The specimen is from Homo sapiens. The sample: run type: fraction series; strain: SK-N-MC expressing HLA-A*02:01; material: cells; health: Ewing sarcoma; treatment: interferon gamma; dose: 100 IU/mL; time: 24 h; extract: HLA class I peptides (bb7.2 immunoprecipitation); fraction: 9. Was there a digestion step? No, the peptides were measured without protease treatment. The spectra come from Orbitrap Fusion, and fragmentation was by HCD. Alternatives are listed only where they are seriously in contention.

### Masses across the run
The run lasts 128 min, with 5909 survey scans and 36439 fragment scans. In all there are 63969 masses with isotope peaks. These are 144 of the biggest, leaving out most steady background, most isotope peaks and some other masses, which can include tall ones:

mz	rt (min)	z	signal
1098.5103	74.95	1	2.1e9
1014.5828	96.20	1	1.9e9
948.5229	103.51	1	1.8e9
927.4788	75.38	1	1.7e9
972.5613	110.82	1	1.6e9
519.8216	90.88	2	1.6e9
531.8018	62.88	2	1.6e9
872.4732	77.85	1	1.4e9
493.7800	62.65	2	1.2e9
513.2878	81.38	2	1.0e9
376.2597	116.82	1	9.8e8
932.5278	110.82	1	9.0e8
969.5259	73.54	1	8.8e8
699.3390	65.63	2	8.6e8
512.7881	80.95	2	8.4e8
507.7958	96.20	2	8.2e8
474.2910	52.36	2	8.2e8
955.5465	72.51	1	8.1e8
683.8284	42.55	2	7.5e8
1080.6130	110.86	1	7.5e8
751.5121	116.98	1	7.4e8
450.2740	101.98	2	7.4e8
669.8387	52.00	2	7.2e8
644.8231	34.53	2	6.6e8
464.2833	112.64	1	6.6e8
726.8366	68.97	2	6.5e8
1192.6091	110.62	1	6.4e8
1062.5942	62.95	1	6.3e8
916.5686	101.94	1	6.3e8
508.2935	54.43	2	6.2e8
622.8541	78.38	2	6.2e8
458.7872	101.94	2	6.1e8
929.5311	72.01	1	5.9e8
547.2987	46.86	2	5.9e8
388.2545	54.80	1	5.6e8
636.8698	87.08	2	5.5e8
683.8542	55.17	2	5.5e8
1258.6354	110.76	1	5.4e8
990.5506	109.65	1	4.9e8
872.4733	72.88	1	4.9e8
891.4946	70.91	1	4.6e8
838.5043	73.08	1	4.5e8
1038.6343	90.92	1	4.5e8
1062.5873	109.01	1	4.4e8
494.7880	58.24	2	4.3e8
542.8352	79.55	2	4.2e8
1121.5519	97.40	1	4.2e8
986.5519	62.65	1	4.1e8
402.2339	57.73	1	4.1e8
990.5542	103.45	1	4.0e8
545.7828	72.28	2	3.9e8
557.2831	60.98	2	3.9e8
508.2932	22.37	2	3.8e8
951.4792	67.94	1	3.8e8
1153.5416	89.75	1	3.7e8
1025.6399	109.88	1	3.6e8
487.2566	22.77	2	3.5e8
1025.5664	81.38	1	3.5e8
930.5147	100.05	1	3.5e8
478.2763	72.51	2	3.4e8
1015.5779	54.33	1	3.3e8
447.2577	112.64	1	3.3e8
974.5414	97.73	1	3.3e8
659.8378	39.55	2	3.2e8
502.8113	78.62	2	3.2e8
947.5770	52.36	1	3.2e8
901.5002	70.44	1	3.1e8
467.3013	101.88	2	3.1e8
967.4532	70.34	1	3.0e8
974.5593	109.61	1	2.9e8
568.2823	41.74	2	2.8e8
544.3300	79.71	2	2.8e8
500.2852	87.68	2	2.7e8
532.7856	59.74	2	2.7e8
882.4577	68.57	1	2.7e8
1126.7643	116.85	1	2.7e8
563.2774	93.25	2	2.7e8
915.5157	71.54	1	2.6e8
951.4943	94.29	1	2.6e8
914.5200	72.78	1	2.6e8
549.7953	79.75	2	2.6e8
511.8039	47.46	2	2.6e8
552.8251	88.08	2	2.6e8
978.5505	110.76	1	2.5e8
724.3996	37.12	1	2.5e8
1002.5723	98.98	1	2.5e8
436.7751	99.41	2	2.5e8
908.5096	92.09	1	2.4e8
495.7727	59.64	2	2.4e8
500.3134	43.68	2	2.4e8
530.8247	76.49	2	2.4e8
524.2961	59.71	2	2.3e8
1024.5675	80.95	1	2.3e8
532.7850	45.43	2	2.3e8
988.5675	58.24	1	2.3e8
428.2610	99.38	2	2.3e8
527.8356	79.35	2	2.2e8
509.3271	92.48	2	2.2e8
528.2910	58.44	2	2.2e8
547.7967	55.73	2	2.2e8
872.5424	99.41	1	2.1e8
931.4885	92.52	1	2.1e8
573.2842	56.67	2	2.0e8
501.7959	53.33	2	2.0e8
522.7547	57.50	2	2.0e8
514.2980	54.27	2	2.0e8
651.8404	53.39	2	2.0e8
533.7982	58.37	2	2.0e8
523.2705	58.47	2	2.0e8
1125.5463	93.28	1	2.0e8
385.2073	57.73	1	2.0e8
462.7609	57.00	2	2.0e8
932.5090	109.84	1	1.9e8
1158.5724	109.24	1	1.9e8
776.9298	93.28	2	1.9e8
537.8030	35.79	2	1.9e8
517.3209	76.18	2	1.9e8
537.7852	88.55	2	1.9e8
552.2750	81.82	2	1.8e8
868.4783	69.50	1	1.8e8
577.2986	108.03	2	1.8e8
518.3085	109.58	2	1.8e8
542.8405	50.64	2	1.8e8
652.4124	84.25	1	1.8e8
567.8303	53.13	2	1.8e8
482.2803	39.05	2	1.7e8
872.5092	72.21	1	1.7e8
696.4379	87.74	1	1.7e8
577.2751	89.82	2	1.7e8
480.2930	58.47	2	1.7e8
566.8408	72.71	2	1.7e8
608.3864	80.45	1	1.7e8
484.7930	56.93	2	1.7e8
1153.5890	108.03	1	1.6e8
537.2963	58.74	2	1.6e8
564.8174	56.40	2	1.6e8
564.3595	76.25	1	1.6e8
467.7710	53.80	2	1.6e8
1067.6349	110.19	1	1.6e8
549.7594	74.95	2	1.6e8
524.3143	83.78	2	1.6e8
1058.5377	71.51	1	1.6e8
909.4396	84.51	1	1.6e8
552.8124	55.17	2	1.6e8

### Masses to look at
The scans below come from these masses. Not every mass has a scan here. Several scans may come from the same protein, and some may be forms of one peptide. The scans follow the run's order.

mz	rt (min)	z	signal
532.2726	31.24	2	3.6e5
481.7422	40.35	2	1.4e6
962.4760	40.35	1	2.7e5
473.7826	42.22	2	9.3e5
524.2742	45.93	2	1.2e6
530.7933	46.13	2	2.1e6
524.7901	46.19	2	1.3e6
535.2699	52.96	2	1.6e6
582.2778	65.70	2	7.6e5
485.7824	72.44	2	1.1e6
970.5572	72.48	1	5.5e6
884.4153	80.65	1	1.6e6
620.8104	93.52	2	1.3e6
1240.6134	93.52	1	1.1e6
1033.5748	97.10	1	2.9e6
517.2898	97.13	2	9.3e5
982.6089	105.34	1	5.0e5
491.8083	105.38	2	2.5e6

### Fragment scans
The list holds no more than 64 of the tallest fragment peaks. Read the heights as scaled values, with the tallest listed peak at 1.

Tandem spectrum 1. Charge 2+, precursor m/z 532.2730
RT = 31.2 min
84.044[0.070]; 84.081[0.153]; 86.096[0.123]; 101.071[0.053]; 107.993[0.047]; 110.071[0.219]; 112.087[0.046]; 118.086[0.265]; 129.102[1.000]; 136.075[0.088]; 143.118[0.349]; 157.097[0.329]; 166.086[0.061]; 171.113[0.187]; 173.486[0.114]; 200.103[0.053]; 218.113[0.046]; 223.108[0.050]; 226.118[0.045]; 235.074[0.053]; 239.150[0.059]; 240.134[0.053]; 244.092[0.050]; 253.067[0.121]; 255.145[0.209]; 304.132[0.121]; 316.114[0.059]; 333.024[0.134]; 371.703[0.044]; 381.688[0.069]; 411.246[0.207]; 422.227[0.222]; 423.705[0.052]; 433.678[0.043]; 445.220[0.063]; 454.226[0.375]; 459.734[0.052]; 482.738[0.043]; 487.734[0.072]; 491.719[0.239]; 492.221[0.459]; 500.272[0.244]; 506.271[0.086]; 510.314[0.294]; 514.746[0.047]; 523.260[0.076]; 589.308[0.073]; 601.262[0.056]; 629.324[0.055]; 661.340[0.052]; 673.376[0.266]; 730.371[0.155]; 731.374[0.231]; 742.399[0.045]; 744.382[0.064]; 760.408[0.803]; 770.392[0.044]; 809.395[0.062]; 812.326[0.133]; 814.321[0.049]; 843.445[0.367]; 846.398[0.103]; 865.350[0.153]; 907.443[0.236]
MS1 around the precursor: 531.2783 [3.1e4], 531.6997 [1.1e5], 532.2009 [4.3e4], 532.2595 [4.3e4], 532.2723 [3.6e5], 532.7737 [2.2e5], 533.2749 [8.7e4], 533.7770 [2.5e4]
Ranking:
1) GVM(ox)SYVRHV	99%
Identified fragments: 110.071 = H immonium; 112.087 = R-17 immonium; 118.086 = y1; 129.102 = a2; 136.075 = Y immonium; 157.097 = b2; 235.074 = int(M(ox)S); 240.134 = b3-64; 255.145 = y2; 304.132 = b3; 371.703 = y6-18^2+; 411.246 = y3; 422.227 = y7-64^2+; 445.220 = y7-18^2+; 454.226 = y7^2+; 500.272 = prec-64^2+; 506.271 = int(SYVR); 510.314 = y4; 523.260 = prec-18^2+; 673.376 = y5; 742.399 = y6-18; 760.408 = y6; 809.395 = b7; 843.445 = y7-64; 907.443 = y7

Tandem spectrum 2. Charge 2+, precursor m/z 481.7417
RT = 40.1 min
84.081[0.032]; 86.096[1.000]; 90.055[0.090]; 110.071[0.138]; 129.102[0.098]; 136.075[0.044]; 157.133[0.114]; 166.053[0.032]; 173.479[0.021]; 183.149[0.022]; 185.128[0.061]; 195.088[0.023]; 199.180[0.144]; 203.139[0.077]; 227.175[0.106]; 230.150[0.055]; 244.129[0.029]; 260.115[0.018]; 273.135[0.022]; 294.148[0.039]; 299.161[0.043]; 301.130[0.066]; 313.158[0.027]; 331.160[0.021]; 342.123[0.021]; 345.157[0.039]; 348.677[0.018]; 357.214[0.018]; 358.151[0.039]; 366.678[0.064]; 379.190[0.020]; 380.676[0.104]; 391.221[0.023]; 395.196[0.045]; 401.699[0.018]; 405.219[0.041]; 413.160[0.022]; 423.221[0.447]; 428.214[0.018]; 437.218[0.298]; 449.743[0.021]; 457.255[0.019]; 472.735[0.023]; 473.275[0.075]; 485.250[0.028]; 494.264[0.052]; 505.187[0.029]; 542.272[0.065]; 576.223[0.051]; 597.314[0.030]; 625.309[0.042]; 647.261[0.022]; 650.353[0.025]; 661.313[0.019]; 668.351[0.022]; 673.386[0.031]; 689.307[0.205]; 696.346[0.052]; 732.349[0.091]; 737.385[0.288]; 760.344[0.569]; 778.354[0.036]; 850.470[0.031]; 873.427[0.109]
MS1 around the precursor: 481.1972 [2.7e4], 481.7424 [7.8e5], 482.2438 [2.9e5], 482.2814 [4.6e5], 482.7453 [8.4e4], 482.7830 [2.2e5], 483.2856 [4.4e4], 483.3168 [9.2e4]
Ranking:
1) ALYHGM(ox)ALA	90%
Identified fragments: 86.096 = L/I immonium; 90.055 = y1; 110.071 = H immonium; 136.075 = Y immonium; 157.133 = a2; 185.128 = b2; 195.088 = int(HG); 203.139 = y2; 273.135 = int(YH-28); 301.130 = int(YH); 342.123 = int(HGM(ox)); 345.157 = b6^2+; 357.214 = y4-64; 358.151 = int(YHG); 380.676 = b7^2+; 413.160 = int(HGM(ox)A); 428.214 = b8-18^2+; 437.218 = b8^2+; 449.743 = prec-64^2+; 457.255 = a4; 472.735 = prec-18^2+; 485.250 = b4; 505.187 = int(YHGM(ox)); 542.272 = b5; 625.309 = b6-64; 661.313 = a6; 689.307 = b6; 696.346 = b7-64; 732.349 = a7; 760.344 = b7; 778.354 = y7; 873.427 = b8
Likely also present: ILSGVVTKM(ox), 2+, precursor 482.28. Ions: 166.053 = y1; 227.175 = b2; 294.148 = y2; 395.196 = y3; 494.264 = y4; 650.353 = y6; 737.385 = y7; 850.470 = y8

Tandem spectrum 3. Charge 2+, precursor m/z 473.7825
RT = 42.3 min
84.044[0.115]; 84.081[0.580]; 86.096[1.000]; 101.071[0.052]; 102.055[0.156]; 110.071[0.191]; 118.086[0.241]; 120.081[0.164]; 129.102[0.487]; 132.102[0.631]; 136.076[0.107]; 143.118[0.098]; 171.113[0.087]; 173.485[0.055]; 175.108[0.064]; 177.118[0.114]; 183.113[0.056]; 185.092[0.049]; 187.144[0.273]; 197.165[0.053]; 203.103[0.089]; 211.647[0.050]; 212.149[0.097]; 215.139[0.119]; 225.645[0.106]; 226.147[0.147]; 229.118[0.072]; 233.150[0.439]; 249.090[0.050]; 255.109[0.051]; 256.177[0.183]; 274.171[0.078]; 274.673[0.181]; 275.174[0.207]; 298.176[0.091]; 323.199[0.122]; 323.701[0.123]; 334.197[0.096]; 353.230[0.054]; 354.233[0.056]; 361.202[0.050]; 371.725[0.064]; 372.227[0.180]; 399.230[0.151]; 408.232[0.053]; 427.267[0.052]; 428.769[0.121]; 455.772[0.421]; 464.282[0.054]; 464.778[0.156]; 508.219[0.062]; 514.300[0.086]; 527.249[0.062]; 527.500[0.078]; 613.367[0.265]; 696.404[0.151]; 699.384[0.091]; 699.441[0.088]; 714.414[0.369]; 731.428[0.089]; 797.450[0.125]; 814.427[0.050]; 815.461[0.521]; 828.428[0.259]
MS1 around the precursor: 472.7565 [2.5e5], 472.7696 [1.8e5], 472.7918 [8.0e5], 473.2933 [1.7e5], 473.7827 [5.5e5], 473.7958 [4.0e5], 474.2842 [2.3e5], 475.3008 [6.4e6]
Ranking:
1) KLGQSVTTI	70%
2) KASVQVTTI	30%
More than one sequence is compatible with the scan.
Identified fragments for the leading candidate: 84.044 = Q-17 immonium; 84.081 = K-17 immonium; 86.096 = L/I immonium; 101.071 = Q immonium; 132.102 = y1; 143.118 = int(LG-28); 171.113 = int(LG); 175.108 = int(TT-28); 185.092 = int(TT-18); 203.103 = int(TT); 215.139 = y2-18; 233.150 = y2; 334.197 = y3; 399.230 = b8-18^2+; 408.232 = b8^2+; 427.267 = b4; 464.778 = prec-18^2+; 514.300 = b5; 613.367 = b6; 696.404 = b7-18; 714.414 = b7; 797.450 = b8-18; 815.461 = b8

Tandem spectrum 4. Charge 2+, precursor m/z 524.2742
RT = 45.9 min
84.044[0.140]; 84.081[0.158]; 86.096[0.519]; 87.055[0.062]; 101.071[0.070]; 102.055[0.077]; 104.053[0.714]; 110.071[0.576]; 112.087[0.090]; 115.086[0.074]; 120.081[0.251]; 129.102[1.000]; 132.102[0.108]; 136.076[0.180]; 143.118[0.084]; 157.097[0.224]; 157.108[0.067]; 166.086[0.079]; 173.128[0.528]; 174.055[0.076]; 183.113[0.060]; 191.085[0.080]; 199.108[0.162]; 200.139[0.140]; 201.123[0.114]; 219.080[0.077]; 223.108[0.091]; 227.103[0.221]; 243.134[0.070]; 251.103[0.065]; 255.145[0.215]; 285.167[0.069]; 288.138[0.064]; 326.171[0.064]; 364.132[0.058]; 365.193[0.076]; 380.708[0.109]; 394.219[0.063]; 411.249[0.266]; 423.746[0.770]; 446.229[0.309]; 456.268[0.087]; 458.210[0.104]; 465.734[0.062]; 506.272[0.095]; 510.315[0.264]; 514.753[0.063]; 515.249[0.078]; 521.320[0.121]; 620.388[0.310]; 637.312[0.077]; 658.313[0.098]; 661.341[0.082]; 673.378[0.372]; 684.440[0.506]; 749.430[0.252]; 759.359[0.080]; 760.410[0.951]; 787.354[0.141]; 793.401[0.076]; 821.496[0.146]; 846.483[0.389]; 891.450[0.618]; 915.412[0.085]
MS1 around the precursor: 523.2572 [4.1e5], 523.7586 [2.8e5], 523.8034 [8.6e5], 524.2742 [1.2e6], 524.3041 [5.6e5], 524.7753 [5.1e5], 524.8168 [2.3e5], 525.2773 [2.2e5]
Compared with scan 1, the neutral mass is about 16.00 Da lighter. Recurring here: scan 1's b2, y2, y3, y4, y5 and y6. Moved by the same mass, divided by the ion's charge: scan 1's b3 to 288.138, b7 to 793.401, y7 to 891.450, y7^2+ to 446.229.
Ranking:
1) GVMSYVRHV	99%
Identified fragments: 104.053 = M immonium; 110.071 = H immonium; 112.087 = R-17 immonium; 129.102 = a2; 136.076 = Y immonium; 157.097 = b2; 191.085 = int(MS-28); 219.080 = int(MS); 223.108 = int(SY-28); 251.103 = int(SY); 255.145 = y2; 288.138 = b3; 380.708 = y6^2+; 394.219 = y3-17; 411.249 = y3; 446.229 = y7^2+; 465.734 = b8^2+; 506.272 = int(SYVR); 510.315 = y4; 673.378 = y5; 760.410 = y6; 793.401 = b7; 891.450 = y7

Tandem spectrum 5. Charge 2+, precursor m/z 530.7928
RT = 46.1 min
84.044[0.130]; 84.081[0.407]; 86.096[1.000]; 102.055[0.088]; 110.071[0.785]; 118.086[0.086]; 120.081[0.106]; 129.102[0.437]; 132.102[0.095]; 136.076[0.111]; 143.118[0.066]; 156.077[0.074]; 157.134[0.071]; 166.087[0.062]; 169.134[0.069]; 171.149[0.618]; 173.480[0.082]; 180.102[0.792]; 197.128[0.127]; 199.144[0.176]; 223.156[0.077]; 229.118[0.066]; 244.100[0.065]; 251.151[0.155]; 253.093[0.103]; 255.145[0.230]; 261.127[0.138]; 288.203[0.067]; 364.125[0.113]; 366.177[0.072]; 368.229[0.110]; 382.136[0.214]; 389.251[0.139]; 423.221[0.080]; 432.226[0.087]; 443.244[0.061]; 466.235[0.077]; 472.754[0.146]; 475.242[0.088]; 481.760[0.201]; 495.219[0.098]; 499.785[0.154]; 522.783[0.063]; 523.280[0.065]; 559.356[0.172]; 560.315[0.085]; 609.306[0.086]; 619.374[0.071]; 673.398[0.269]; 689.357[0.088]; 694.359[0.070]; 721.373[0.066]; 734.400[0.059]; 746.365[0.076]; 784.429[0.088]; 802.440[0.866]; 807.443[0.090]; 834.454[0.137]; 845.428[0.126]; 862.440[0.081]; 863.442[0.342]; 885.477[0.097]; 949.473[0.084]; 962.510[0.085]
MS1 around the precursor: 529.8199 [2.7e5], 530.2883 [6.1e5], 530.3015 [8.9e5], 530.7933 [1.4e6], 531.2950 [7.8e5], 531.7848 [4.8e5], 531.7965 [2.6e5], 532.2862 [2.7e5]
Ranking:
1) VVEDHILHV	90%
Identified fragments: 84.044 = E-18 immonium; 86.096 = L/I immonium; 102.055 = E immonium; 110.071 = H immonium; 118.086 = y1; 171.149 = a2; 199.144 = b2; 255.145 = y2; 364.125 = int(EDH-18); 366.177 = int(DHI); 368.229 = y3; 382.136 = int(EDH); 495.219 = int(EDHI); 862.440 = y7
Likely also present: LM(ox)ENGITRL, 2+, precursor 531.78. Ions: 132.102 = y1; 261.127 = b2; 288.203 = y2; 389.251 = y3; 559.356 = y5; 673.398 = y6; 802.440 = y7; 949.473 = y8

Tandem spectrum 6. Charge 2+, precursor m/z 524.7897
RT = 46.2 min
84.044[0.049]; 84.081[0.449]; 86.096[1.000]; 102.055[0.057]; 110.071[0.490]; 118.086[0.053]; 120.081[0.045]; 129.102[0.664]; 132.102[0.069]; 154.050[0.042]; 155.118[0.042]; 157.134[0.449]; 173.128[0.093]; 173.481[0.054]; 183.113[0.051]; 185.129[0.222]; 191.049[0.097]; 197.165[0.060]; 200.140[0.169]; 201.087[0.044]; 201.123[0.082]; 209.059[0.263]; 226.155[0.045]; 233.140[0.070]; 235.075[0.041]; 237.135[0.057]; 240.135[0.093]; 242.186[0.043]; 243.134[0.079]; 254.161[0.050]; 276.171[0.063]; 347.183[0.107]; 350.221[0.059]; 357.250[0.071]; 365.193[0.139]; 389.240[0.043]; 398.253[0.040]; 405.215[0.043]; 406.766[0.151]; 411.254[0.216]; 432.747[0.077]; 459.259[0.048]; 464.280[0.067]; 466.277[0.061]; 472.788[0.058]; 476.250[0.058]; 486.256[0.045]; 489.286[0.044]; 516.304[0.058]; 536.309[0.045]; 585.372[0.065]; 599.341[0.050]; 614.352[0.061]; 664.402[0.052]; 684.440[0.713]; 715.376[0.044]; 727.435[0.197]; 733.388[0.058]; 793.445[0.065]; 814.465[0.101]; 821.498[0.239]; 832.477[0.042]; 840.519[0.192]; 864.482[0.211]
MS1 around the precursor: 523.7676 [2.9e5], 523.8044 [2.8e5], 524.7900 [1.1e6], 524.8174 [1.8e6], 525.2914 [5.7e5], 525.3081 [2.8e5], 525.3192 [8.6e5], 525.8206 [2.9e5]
Ranking:
1) KLKEDILSC	90%
Identified fragments: 84.044 = E-18 immonium; 84.081 = K-17 immonium; 86.096 = L/I immonium; 102.055 = E immonium; 191.049 = y2-18; 209.059 = y2; 242.186 = b2; 464.280 = b8^2+; 486.256 = int(LKED); 614.352 = b5; 727.435 = b6; 840.519 = b7
Likely also present: ALAEKFKEL, 2+, precursor 524.81. Ions: 132.102 = y1; 185.129 = b2; 389.240 = y3; 536.309 = y4; 664.402 = y5; 793.445 = y6; 864.482 = y7

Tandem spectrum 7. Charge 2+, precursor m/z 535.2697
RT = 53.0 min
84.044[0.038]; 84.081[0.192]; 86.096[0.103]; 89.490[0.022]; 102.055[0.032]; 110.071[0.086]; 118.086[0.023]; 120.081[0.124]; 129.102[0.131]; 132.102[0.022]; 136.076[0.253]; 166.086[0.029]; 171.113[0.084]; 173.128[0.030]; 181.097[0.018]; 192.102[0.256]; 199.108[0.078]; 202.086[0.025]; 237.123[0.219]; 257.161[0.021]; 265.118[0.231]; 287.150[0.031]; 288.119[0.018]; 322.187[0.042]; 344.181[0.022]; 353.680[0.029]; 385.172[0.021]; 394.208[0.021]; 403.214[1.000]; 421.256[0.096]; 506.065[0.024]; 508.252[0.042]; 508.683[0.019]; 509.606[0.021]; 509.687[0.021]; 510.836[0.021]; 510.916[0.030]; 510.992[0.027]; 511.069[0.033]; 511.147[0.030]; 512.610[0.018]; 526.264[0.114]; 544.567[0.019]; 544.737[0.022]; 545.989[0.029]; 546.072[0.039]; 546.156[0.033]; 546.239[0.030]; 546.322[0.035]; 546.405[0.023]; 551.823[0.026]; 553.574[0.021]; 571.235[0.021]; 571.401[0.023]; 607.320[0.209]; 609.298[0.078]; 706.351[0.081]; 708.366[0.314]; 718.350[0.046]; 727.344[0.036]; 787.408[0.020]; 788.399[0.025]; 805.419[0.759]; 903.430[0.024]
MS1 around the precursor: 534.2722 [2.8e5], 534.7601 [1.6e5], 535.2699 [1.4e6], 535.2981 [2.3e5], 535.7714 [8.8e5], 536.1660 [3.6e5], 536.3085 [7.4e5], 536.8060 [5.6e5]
Ranking:
1) YTPTGEFRV	99%
Identified fragments: 84.044 = E-18 immonium; 102.055 = E immonium; 118.086 = y1; 120.081 = F immonium; 136.076 = Y immonium; 171.113 = int(TP-28); 181.097 = int(TP-18); 199.108 = int(TP); 237.123 = a2; 257.161 = y2-17; 265.118 = b2; 288.119 = int(TGE); 385.172 = int(PTGE); 394.208 = y7-18^2+; 403.214 = y7^2+; 421.256 = y3; 526.264 = prec-18^2+; 607.320 = y5; 708.366 = y6; 787.408 = y7-18; 788.399 = y7-17; 805.419 = y7

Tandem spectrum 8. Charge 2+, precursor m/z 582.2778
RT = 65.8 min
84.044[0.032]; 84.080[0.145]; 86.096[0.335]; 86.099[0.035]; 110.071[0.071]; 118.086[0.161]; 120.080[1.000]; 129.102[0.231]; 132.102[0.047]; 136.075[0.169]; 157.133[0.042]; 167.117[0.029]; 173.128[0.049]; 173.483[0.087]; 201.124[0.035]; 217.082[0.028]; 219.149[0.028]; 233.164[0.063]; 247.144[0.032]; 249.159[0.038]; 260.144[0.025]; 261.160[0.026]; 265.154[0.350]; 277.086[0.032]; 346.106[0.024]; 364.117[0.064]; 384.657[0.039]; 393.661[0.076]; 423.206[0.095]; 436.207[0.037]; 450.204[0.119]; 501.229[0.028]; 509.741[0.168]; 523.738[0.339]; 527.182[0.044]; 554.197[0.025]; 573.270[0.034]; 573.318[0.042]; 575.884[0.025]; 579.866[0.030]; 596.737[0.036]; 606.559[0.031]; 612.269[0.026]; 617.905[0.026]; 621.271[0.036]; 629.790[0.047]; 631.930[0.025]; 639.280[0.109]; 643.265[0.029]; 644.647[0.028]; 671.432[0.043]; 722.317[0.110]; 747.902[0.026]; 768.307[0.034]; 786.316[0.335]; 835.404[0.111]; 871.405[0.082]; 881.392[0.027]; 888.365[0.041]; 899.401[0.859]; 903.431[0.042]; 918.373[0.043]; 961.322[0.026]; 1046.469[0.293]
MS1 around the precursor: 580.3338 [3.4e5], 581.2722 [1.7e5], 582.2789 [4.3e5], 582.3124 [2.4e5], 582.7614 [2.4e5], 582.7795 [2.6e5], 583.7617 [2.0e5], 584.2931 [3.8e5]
Ranking:
1) KMYSEM(ox)IFV	99%
Identified fragments: 84.044 = E-18 immonium; 84.080 = K-17 immonium; 86.096 = L/I immonium; 118.086 = y1; 120.080 = F immonium; 136.075 = Y immonium; 217.082 = int(SE); 233.164 = int(IF-28); 247.144 = y2-18; 260.144 = b2; 261.160 = int(IF); 265.154 = y2; 277.086 = int(EM(ox)); 346.106 = int(SEM(ox)-18); 364.117 = int(SEM(ox)); 384.657 = b6-18^2+; 393.661 = b6^2+; 423.206 = b3; 450.204 = b7^2+; 523.738 = b8^2+; 527.182 = int(YSEM(ox)); 573.270 = prec-18^2+; 621.271 = b5-18; 639.280 = b5; 722.317 = b6-64; 768.307 = b6-18; 786.316 = b6; 835.404 = b7-64; 871.405 = a7; 881.392 = b7-18; 899.401 = b7; 1046.469 = b8

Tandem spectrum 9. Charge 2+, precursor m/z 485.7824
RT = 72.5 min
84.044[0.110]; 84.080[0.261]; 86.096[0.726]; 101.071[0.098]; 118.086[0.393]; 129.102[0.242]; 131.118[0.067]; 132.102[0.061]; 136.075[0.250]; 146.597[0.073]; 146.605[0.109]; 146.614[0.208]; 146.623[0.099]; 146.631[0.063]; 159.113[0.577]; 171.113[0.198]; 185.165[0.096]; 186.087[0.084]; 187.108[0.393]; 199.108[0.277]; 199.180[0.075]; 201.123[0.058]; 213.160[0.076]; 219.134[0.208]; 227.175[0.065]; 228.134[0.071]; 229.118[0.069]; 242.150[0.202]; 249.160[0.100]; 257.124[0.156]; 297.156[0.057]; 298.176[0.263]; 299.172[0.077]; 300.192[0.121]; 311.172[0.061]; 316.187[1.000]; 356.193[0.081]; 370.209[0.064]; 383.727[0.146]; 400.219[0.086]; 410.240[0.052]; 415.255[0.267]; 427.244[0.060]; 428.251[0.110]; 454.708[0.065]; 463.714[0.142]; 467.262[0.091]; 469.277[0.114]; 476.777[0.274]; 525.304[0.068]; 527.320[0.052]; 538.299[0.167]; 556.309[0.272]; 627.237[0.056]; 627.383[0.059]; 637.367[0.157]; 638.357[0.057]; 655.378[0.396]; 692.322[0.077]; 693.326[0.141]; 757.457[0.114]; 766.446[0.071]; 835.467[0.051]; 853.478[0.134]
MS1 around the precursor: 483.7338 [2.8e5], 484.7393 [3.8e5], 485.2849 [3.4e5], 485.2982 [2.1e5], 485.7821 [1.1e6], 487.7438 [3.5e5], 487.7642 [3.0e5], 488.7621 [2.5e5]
Ranking:
1) SVLQGAVPTV	99%
Identified fragments: 84.044 = Q-17 immonium; 86.096 = L/I immonium; 101.071 = Q immonium; 118.086 = y1; 159.113 = a2; 171.113 = int(AV); 185.165 = int(VL-28); 186.087 = int(QG); 187.108 = b2; 199.108 = int(PT); 201.123 = y2-18; 213.160 = int(VL); 219.134 = y2; 228.134 = int(GAV); 242.150 = int(LQ); 257.124 = int(QGA); 298.176 = y3-18; 299.172 = int(LQG); 300.192 = b3; 316.187 = y3; 356.193 = int(QGAV); 370.209 = int(LQGA); 410.240 = b4-18; 415.255 = y4; 428.251 = b4; 467.262 = b5-18; 476.777 = prec-18^2+; 525.304 = y6-18; 538.299 = b6-18; 556.309 = b6; 627.383 = a7; 637.367 = b7-18; 638.357 = b7-17; 655.378 = b7; 766.446 = y8-18; 835.467 = b9-18; 853.478 = b9

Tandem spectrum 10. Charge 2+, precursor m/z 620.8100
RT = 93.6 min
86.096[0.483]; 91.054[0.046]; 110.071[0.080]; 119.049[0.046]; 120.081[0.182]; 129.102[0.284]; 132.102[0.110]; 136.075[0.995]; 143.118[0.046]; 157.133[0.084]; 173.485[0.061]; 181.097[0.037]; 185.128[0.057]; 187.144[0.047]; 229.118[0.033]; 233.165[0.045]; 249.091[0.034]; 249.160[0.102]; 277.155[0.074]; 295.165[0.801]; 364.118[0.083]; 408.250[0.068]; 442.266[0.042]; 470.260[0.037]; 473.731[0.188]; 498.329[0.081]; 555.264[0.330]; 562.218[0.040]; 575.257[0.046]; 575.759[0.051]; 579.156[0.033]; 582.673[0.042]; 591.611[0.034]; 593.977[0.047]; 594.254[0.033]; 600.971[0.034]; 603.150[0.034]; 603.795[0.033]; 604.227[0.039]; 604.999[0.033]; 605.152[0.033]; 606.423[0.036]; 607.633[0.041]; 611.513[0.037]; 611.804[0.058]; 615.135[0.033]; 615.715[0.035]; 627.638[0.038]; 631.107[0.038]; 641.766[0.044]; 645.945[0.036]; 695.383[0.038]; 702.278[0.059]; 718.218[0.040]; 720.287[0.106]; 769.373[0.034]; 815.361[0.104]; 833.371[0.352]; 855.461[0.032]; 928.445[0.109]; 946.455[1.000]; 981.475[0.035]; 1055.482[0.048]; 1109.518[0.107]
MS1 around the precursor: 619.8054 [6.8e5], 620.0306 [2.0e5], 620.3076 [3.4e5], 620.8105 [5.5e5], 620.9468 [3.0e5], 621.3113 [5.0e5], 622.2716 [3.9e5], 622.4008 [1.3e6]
Ranking:
1) TM(ox)DPTTGLIYI	99%
Identified fragments: 86.096 = L/I immonium; 132.102 = y1; 136.075 = Y immonium; 249.091 = b2; 277.155 = y2-18; 295.165 = y2; 364.118 = b3; 408.250 = y3; 470.260 = int(PTTGL); 562.218 = b5; 611.804 = prec-18^2+; 702.278 = b7-18; 720.287 = b7; 769.373 = b8-64; 815.361 = b8-18; 833.371 = b8; 928.445 = b9-18; 946.455 = b9; 1109.518 = b10

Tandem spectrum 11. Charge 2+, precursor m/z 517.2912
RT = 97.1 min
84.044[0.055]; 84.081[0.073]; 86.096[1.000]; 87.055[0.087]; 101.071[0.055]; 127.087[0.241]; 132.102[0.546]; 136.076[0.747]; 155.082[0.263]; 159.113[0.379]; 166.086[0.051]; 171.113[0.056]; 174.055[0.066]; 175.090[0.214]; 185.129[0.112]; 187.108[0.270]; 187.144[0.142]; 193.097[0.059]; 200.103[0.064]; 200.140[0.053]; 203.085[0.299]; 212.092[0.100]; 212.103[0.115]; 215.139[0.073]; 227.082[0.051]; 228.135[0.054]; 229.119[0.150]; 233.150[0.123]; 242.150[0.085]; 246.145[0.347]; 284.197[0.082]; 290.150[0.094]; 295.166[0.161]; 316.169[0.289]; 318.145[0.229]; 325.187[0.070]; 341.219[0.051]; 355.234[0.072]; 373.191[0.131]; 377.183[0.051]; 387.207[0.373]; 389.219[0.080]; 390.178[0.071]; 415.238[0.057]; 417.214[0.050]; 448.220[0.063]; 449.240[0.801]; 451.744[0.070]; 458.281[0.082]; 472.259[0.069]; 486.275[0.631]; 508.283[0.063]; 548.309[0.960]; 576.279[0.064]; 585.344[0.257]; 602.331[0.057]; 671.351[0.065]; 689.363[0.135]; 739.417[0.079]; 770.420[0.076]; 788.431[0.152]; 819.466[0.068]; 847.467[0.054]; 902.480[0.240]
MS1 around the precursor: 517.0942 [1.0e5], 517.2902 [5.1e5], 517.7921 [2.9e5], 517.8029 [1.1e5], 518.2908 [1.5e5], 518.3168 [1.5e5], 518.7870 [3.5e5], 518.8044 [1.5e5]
Ranking:
1) AMIAVVPGYI	99%
Identified fragments: 86.096 = L/I immonium; 127.087 = int(PG-28); 132.102 = y1; 136.076 = Y immonium; 155.082 = int(PG); 171.113 = int(AV); 175.090 = a2; 185.129 = int(IA); 203.085 = b2; 284.197 = int(IAV); 295.166 = y2; 316.169 = b3; 318.145 = int(PGY); 387.207 = b4; 415.238 = int(MIAV); 417.214 = int(VPGY); 449.240 = y4; 458.281 = a5; 486.275 = b5; 508.283 = prec-18^2+; 548.309 = y5; 585.344 = b6; 739.417 = b8; 902.480 = b9

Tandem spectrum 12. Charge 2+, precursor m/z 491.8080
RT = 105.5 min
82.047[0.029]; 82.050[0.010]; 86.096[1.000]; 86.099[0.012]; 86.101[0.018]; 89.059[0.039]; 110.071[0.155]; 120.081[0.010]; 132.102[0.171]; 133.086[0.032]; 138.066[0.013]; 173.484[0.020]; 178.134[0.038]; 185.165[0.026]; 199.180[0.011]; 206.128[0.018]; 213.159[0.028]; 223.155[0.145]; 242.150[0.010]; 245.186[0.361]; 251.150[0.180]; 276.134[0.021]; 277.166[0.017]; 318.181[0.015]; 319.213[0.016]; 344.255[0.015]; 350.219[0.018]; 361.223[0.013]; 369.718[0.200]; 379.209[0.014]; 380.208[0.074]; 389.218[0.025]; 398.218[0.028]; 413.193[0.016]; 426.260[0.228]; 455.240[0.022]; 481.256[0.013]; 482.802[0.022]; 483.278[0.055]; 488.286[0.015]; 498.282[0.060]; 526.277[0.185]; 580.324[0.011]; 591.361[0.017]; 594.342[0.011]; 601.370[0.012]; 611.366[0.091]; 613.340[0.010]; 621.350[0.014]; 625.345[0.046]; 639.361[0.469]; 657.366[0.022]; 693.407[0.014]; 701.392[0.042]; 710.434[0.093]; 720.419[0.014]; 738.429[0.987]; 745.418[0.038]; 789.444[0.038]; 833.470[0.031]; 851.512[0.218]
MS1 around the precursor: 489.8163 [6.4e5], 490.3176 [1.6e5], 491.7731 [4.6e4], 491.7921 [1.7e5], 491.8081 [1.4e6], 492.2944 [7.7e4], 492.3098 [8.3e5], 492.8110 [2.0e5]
Ranking:
1) HLFGALVLL	99%
Identified fragments: 86.096 = L/I immonium; 110.071 = H immonium; 120.081 = F immonium; 132.102 = y1; 185.165 = int(LV-28); 213.159 = int(LV); 223.155 = a2; 242.150 = int(GAL); 245.186 = y2; 251.150 = b2; 276.134 = int(FGA); 318.181 = int(LFG); 344.255 = y3; 369.718 = b7^2+; 380.208 = b3-18; 389.218 = int(LFGA); 398.218 = b3; 426.260 = b8^2+; 455.240 = b4; 482.802 = prec-18^2+; 498.282 = a5; 526.277 = b5; 611.366 = a6; 621.350 = b6-18; 639.361 = b6; 710.434 = a7; 720.419 = b7-18; 738.429 = b7; 851.512 = b8

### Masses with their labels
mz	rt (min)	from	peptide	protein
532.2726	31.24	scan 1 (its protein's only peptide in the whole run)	GVM(ox)SYVRHV	IRF3 (rests on one peptide)
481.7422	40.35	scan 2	ALYHGM(ox)ALA	RPAP1
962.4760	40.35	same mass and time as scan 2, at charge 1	ALYHGM(ox)ALA	RPAP1
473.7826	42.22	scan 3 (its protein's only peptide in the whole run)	KLGQSVTTI (uncertain)	ARF6, if the peptide is right (rests on one peptide)
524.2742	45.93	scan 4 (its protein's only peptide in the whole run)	GVMSYVRHV	IRF3 (rests on one peptide)
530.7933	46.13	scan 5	VVEDHILHV	EXOC6
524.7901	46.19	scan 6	KLKEDILSC	ZMYM4
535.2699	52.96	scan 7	YTPTGEFRV	STT3A
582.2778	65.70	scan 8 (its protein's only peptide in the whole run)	KMYSEM(ox)IFV	ADCK1 (rests on one peptide)
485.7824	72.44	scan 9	SVLQGAVPTV	ZMYM4
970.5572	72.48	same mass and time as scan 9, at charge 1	SVLQGAVPTV	ZMYM4
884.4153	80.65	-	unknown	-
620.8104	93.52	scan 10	TM(ox)DPTTGLIYI	AASDH
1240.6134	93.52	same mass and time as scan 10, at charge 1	TM(ox)DPTTGLIYI	AASDH
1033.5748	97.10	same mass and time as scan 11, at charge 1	AMIAVVPGYI	STT3A
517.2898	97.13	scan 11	AMIAVVPGYI	STT3A
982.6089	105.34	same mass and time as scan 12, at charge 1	HLFGALVLL	RPAP1
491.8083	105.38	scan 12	HLFGALVLL	RPAP1

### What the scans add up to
- Scans 2 and 12: 2 peptides of RNA polymerase II-associated protein 1 (RPAP1, Q9BWH6). These scans cover residues 977-985 and 1226-1234 of its 1393 residues.
- Scans 6 and 9: 2 peptides of Zinc finger MYM-type protein 4 (ZMYM4, Q5VZL5). These scans cover residues 906-915 and 1270-1278 of its 1548 residues.
- Scans 7 and 11: 2 peptides of Dolichyl-diphosphooligosaccharide--protein glycosyltransferase subunit STT3A (STT3A, P46977). These scans cover residues 149-158 and 618-626 of its 705 residues.